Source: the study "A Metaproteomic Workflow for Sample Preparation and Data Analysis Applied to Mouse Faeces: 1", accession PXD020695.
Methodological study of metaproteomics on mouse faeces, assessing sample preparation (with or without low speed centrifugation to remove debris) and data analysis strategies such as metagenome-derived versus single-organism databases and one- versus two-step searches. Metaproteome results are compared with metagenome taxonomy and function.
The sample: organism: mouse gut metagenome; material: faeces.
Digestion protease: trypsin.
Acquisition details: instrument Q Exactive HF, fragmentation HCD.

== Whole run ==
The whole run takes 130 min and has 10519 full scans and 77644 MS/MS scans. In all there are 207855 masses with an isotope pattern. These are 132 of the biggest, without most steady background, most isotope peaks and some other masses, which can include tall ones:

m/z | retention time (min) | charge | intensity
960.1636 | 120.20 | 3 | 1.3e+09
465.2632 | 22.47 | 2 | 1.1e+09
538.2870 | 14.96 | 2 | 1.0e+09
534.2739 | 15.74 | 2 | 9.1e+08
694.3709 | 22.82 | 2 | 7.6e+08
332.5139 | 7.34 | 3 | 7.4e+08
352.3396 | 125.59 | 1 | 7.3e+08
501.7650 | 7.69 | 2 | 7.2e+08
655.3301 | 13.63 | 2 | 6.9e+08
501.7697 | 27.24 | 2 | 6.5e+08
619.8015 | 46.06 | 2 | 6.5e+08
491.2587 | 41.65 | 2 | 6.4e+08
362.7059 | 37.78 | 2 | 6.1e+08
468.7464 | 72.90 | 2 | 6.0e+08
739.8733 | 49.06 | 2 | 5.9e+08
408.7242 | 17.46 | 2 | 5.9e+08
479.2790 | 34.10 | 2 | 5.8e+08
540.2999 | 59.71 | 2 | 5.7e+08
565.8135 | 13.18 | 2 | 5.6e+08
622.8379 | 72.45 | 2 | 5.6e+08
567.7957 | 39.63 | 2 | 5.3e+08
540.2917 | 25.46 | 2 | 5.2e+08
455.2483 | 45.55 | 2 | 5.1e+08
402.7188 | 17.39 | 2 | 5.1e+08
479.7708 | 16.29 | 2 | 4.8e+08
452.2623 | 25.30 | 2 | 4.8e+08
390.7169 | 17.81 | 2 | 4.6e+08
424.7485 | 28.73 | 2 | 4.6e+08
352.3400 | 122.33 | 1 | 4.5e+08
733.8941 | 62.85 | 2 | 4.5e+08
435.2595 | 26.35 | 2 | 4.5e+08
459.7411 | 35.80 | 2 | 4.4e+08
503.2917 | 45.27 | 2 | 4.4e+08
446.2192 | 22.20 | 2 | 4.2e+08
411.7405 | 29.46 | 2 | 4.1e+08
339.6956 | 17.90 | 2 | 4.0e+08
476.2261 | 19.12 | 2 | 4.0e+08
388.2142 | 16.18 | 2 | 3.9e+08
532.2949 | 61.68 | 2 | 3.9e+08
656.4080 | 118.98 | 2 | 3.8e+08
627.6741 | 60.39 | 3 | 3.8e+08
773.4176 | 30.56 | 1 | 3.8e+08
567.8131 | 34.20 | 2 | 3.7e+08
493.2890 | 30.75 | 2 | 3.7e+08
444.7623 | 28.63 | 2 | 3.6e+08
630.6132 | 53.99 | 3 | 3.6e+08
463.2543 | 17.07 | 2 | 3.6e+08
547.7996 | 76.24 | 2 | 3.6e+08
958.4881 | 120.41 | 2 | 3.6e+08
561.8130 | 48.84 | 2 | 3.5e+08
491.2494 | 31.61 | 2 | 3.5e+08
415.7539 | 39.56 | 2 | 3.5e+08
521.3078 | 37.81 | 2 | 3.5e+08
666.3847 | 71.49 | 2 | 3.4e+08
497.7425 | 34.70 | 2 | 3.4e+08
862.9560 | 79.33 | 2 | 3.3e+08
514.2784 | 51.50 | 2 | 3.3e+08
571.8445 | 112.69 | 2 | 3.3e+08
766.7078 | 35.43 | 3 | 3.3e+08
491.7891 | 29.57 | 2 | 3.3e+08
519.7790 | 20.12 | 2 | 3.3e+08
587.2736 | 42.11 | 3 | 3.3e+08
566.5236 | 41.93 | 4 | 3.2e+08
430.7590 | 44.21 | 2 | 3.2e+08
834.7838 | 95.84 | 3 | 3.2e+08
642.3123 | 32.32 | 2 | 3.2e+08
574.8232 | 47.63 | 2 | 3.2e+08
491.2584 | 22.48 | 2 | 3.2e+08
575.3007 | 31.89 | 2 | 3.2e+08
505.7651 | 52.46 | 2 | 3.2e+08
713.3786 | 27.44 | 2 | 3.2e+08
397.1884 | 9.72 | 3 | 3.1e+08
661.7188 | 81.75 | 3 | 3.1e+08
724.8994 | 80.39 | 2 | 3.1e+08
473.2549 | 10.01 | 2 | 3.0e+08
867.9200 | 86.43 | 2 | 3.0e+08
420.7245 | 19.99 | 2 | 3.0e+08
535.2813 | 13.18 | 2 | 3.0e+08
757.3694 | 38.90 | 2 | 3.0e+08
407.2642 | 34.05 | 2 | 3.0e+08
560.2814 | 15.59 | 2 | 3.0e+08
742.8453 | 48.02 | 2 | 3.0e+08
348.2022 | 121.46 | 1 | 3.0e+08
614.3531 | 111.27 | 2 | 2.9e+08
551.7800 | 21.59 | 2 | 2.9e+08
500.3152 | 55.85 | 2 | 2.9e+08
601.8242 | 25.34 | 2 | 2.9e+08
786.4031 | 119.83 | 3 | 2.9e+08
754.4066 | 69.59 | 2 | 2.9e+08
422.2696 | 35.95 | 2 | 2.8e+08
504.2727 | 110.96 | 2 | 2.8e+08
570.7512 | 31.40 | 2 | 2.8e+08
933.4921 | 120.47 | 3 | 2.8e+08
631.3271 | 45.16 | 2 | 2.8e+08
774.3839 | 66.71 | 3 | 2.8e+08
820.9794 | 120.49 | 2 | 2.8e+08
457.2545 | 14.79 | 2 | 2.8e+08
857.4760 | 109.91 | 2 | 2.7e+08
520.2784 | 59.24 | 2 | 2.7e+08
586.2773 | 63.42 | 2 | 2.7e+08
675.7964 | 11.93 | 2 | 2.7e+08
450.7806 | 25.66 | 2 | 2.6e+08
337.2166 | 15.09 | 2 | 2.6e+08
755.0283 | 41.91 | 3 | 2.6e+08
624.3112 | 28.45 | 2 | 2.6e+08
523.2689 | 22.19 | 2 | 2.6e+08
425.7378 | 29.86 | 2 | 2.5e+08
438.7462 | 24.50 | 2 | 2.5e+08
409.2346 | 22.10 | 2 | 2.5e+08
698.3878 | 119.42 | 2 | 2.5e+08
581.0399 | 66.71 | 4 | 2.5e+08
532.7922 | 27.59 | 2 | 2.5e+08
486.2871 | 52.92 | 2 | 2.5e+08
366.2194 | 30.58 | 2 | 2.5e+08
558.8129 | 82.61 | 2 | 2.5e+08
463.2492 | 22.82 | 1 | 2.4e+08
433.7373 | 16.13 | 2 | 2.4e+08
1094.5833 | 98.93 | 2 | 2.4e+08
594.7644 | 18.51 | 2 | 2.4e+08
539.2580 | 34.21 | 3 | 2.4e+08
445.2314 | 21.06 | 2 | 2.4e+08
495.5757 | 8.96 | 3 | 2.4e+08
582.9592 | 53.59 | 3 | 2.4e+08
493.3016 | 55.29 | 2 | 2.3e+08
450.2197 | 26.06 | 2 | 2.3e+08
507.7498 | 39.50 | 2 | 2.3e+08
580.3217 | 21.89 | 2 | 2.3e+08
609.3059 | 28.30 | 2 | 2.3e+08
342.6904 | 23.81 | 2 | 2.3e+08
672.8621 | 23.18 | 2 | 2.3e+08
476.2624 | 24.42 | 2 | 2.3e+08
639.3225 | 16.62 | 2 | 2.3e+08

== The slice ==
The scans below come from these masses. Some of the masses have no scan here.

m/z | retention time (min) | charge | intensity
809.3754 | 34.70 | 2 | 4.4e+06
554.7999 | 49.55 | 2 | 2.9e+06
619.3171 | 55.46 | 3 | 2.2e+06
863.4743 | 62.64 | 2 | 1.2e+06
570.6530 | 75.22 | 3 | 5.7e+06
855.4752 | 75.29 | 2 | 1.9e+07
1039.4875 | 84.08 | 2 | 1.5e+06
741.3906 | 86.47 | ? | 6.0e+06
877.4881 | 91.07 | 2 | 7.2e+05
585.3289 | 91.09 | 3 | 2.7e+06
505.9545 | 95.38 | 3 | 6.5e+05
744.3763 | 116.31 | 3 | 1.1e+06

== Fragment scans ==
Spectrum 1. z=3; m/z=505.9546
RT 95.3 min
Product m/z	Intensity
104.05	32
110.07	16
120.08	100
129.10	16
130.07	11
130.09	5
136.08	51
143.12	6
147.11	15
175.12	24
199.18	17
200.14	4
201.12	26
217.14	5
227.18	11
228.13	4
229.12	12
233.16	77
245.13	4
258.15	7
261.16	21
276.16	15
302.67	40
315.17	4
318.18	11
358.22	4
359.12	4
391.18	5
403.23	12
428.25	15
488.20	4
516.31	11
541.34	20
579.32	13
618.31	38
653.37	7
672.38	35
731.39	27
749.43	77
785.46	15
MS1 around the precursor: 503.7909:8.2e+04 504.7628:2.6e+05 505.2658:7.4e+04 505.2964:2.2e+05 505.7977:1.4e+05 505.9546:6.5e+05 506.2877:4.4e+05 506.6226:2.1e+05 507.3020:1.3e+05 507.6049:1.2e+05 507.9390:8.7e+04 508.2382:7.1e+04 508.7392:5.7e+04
Assigned peaks: none made
Peptide call: no reliable match

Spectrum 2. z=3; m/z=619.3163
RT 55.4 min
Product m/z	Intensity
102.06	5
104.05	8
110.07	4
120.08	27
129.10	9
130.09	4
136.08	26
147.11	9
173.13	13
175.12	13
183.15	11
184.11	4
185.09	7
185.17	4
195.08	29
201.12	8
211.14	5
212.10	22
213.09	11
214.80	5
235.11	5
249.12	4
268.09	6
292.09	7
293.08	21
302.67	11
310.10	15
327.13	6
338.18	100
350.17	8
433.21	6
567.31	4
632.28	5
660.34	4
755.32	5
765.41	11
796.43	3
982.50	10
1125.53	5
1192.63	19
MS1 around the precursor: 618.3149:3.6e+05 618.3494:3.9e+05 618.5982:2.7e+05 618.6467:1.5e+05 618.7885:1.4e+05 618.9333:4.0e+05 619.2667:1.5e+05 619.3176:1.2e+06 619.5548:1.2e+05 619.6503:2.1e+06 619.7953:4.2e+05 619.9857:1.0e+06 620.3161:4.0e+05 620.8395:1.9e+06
Assigned peaks: 136.08 is Imm-Y | 175.12 is y1 | 183.15 is int. PL-CO | 184.11 is a2 | 185.09 is int. PD-CO | 195.08 is b2-NH3 | 211.14 is int. PL | 212.10 is b2 | 213.09 is int. PD | 310.10 is b3-NH3 | 327.13 is b3 | 338.18 is y2 | 567.31 is y10^2+ | 660.34 is y12^2+ | 765.41 is y14^2+
Peptide call: NPDPLADVSRPAAVDYR
Assignment confidence: 90%

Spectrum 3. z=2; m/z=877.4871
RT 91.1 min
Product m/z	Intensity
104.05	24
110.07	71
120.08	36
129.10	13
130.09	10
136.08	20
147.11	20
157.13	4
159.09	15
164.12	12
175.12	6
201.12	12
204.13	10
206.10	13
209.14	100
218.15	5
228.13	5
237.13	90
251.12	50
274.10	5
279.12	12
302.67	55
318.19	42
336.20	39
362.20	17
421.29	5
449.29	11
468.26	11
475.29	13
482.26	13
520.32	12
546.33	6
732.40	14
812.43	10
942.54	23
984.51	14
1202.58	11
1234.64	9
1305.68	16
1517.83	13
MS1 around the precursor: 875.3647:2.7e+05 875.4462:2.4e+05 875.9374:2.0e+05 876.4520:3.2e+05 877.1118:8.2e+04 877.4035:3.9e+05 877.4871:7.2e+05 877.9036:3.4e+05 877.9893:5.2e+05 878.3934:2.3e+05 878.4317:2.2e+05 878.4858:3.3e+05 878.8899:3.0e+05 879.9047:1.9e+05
Assigned peaks: 110.07 is Imm-H | 129.10 is y1-H2O | 130.09 is y1-NH3 | 136.08 is Imm-Y | 147.11 is y1 | 159.09 is Imm-W | 204.13 is y2 | 209.14 is a2 | 237.13 is b2 | 318.19 is b3-H2O | 336.20 is b3 | 362.20 is y4 | 421.29 is a4 | 449.29 is b4 | 468.26 is int. PLWA | 475.29 is y5 | 520.32 is b5 | 546.33 is y6 | 732.40 is y7 | 812.43 is b7 | 942.54 is y9 | 1234.64 is y11 | 1305.68 is y12 | 1517.83 is y14
Peptide call: HVVIAYEPLWAIGTGK
Assignment confidence: 99%

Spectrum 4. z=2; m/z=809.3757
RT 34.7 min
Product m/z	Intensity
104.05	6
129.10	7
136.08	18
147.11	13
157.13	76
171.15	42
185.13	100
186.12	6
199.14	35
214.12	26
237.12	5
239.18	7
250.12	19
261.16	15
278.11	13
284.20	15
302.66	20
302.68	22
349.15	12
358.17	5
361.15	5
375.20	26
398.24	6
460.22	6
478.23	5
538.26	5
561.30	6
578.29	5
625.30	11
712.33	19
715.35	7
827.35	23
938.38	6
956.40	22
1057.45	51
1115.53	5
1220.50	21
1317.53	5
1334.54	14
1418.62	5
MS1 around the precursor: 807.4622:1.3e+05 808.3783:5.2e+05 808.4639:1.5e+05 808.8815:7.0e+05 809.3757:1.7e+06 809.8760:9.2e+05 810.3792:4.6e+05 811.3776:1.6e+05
Assigned peaks: 129.10 is y1-H2O | 136.08 is Imm-Y | 147.11 is y1 | 157.13 is a2 | 185.13 is b2 | 186.12 is y2-H2O | 214.12 is int. VN | 250.12 is int. NY-CO | 261.16 is y3 | 278.11 is int. NY | 284.20 is b3 | 358.17 is y4-NH3 | 375.20 is y4 | 398.24 is b4 | 478.23 is int. VNYT | 538.26 is y5 | 561.30 is b5 | 625.30 is y6 | 712.33 is y7 | 827.35 is y8 | 938.38 is y9-H2O | 956.40 is y9 | 1057.45 is y10 | 1220.50 is y11 | 1317.53 is y12-NH3 | 1334.54 is y12
Peptide call: ALVNYTEDSSYNGGK
Assignment confidence: 99%

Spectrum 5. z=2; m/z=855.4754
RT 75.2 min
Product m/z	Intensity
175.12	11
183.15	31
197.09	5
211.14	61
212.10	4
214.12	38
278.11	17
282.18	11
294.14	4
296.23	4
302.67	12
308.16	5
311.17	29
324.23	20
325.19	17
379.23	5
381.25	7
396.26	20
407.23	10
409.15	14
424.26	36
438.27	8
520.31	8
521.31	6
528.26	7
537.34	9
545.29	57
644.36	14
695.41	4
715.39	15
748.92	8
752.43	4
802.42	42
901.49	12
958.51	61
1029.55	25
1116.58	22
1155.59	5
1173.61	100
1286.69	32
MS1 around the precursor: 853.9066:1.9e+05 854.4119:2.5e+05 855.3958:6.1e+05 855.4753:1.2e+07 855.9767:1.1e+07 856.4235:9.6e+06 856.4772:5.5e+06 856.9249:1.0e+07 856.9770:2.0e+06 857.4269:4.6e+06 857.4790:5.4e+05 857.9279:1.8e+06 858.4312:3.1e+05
Assigned peaks: 175.12 is y1 | 183.15 is int. PL-CO | 197.09 is b2-NH3 | 211.14 is int. PL | 212.10 is int. NP | 214.12 is b2 | 294.14 is b3-NH3 | 311.17 is b3 | 324.23 is int. PLI | 325.19 is int. NPL | 381.25 is int. PLIG | 396.26 is a4 | 407.23 is b4-NH3 | 424.26 is b4 | 438.27 is int. NPLI | 520.31 is b5-NH3 | 528.26 is y5-NH3 | 537.34 is b5 | 545.29 is y5 | 644.36 is y6 | 715.39 is y7 | 748.92 is y16^2+ | 752.43 is b8 | 802.42 is y8 | 901.49 is y9 | 958.51 is y10 | 1029.55 is y11 | 1116.58 is y12 | 1155.59 is y13-H2O | 1173.61 is y13 | 1286.69 is y14
Peptide call: VNPLIGSAGVSAVPMAAR
Assignment confidence: 99%

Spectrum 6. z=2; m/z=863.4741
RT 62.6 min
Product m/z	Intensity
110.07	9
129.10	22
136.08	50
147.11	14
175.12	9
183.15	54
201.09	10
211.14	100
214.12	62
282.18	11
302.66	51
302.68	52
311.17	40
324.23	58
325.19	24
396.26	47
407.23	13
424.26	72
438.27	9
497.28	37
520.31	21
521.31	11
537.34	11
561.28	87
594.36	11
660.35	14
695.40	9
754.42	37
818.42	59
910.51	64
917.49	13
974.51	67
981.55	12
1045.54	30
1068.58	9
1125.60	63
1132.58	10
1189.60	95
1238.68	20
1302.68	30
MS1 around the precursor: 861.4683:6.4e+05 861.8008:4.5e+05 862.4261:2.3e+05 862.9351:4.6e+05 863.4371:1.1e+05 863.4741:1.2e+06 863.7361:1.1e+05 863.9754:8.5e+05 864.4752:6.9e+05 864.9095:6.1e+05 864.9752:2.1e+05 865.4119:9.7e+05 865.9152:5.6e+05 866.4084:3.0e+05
Compared with scan 5, this peptide measures about 16.00 Da heavier. Shared peaks include that scan's b2, b3, b4, b5 and y1. Shifted by that mass: scan 5's y5 to 561.28, y6 to 660.35, y8 to 818.42, y9 to 917.49, y10 to 974.51.
Assigned peaks: 175.12 is y1 | 183.15 is int. PL-CO | 211.14 is int. PL | 214.12 is b2 | 311.17 is b3 | 324.23 is int. PLI | 325.19 is int. NPL | 396.26 is a4 | 407.23 is b4-NH3 | 424.26 is b4 | 438.27 is int. NPLI | 497.28 is y5-CH4SO | 520.31 is b5-NH3 | 537.34 is b5 | 561.28 is y5 | 594.36 is b6 | 660.35 is y6 | 754.42 is y8-CH4SO | 818.42 is y8 | 910.51 is y10-CH4SO | 917.49 is y9 | 974.51 is y10 | 981.55 is y11-CH4SO | 1045.54 is y11 | 1068.58 is y12-CH4SO | 1125.60 is y13-CH4SO | 1132.58 is y12 | 1189.60 is y13 | 1238.68 is y14-CH4SO | 1302.68 is y14
Peptide call: VNPLIGSAGVSAVPM[Oxidation]AAR
Assignment confidence: 98%

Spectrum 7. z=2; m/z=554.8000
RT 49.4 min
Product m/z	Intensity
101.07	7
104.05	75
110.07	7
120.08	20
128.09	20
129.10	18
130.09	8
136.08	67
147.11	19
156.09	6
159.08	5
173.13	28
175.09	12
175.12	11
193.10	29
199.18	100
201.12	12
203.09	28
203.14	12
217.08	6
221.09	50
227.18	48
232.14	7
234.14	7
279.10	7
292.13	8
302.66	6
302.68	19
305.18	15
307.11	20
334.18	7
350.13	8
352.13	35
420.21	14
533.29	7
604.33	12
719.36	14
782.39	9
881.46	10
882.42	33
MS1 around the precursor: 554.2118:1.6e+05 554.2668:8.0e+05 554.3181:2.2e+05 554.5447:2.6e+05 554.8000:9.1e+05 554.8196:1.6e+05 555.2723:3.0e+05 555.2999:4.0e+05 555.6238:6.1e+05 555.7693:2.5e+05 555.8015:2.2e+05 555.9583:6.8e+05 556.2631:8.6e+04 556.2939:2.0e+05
Assigned peaks: 129.10 is y1-H2O | 130.09 is y1-NH3 | 136.08 is Imm-Y | 147.11 is y1 | 159.08 is int. AS | 199.18 is a2 | 227.18 is b2 | 234.14 is y2 | 279.10 is int. YD | 305.18 is y3 | 350.13 is int. YDA | 420.21 is y4 | 533.29 is y5 | 604.33 is y6 | 719.36 is y7 | 882.42 is y8
Peptide call: LLYDAIDASK
Assignment confidence: 99%

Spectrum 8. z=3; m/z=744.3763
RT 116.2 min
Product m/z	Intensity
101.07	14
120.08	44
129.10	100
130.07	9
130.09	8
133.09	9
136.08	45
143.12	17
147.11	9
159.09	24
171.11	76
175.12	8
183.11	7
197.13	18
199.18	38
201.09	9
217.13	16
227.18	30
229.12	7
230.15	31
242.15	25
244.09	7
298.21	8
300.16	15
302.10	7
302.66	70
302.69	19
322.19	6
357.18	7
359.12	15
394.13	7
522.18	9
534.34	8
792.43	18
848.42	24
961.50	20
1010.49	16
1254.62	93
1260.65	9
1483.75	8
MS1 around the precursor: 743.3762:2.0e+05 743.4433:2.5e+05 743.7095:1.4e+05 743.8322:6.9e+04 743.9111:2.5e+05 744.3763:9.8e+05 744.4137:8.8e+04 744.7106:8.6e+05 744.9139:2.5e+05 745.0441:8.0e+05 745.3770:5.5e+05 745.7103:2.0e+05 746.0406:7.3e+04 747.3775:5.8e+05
Assigned peaks: 120.08 is Imm-F | 136.08 is Imm-Y | 143.12 is a2 | 171.11 is b2 | 175.12 is y1 | 230.15 is int. TK | 242.15 is b3 | 244.09 is int. GAD | 302.10 is int. ADD | 322.19 is y2 | 357.18 is b4 | 359.12 is int. GADD | 394.13 is int. DDY | 534.34 is y4 | 792.43 is y6 | 1010.49 is y8 | 1254.62 is y10
Peptide call: IGADDYITKPFSMEELVFR
Assignment confidence: 99%

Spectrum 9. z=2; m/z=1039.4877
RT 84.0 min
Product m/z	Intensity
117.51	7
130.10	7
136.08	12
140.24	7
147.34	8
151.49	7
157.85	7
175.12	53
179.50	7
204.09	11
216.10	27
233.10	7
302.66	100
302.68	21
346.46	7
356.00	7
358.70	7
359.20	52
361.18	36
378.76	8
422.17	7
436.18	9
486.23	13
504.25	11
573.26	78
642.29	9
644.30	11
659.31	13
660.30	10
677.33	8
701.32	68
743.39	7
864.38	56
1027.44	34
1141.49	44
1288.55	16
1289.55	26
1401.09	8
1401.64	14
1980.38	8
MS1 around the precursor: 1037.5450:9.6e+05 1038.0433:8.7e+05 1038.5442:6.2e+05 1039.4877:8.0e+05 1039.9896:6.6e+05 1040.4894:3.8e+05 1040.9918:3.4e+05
Assigned peaks: 136.08 is Imm-Y | 175.12 is y1 | 216.10 is int. TN | 361.18 is y3 | 436.18 is int. GTNY | 573.26 is y5 | 644.30 is y6 | 659.31 is b6-H2O | 660.30 is b6-NH3 | 677.33 is b6 | 701.32 is y7 | 864.38 is y8 | 1027.44 is y9 | 1141.49 is y10 | 1288.55 is y11 | 1289.55 is y11 iso1 | 1401.64 is y12
Peptide call: LGTNYQLFNYYGAPDADR
Assignment confidence: 99%

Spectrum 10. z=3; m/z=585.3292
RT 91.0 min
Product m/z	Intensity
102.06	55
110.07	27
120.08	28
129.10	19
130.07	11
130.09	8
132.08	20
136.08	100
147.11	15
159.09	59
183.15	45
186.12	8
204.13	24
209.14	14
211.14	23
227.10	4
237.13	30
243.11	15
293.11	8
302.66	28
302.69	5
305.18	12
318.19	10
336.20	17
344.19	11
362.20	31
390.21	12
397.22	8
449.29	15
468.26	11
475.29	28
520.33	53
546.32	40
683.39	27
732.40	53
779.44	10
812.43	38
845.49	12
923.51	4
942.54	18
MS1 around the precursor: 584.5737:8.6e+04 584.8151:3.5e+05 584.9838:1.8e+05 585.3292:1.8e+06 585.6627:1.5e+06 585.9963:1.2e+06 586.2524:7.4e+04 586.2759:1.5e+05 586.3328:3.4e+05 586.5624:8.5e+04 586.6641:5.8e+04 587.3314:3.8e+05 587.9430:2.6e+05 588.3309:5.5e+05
Same neutral mass as scan 3, in a different charge state and at about the same time. Recurring here: scan 3's b7, y1, y2, y4, y5, y6, y7 and y9.
Assigned peaks: 102.06 is Imm-E | 110.07 is Imm-H | 129.10 is y1-H2O | 130.09 is y1-NH3 | 136.08 is Imm-Y | 147.11 is y1 | 159.09 is Imm-W | 183.15 is int. PL-CO | 186.12 is y2-H2O | 204.13 is y2 | 209.14 is a2 | 211.14 is int. PL | 227.10 is int. EP | 237.13 is b2 | 293.11 is int. YE | 305.18 is y3 | 318.19 is b3-H2O | 336.20 is b3 | 344.19 is y4-H2O | 362.20 is y4 | 397.22 is int. PLW | 449.29 is b4 | 468.26 is int. PLWA | 475.29 is y5 | 520.33 is b5 | 546.32 is y6 | 683.39 is b6 | 732.40 is y7 | 812.43 is b7 | 845.49 is y8 | 942.54 is y9
Peptide call: HVVIAYEPLWAIGTGK
Assignment confidence: 99%

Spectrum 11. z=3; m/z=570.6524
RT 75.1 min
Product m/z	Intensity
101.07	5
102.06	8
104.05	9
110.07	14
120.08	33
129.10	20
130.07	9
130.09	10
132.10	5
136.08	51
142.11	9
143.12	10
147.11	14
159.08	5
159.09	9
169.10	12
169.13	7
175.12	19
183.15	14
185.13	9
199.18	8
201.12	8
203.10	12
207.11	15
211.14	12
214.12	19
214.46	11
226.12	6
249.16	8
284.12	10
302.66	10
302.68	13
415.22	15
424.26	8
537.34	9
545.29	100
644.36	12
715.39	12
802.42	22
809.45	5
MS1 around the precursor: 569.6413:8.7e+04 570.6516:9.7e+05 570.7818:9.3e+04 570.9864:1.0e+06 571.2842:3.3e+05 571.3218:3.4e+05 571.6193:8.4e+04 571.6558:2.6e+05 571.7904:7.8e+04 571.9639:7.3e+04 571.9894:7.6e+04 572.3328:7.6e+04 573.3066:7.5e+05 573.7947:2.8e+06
The same neutral mass as scan 5, in a different charge state and at about the same time. Shared peaks include scan 5's b2, b4, b5, y1, y5, y6, y7 and y8.
Assigned peaks: 104.05 is Imm-M | 175.12 is y1 | 214.12 is b2 | 424.26 is b4 | 537.34 is b5 | 545.29 is y5 | 644.36 is y6 | 715.39 is y7 | 802.42 is y8 | 809.45 is b9
Peptide call: VNPLIGSAGVSAVPMAAR
Assignment confidence: 99%

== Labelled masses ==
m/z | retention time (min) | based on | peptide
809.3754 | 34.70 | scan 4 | ALVNYTEDSSYNGGK
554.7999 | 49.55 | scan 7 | LLYDAIDASK
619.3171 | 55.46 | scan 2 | NPDPLADVSRPAAVDYR
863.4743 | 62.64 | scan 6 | VNPLIGSAGVSAVPM[Oxidation]AAR
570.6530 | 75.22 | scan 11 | VNPLIGSAGVSAVPMAAR
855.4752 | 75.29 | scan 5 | VNPLIGSAGVSAVPMAAR
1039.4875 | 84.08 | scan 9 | LGTNYQLFNYYGAPDADR
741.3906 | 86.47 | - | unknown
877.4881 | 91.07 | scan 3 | HVVIAYEPLWAIGTGK
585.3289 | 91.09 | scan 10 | HVVIAYEPLWAIGTGK
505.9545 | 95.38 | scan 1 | unknown
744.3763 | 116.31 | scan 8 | IGADDYITKPFSMEELVFR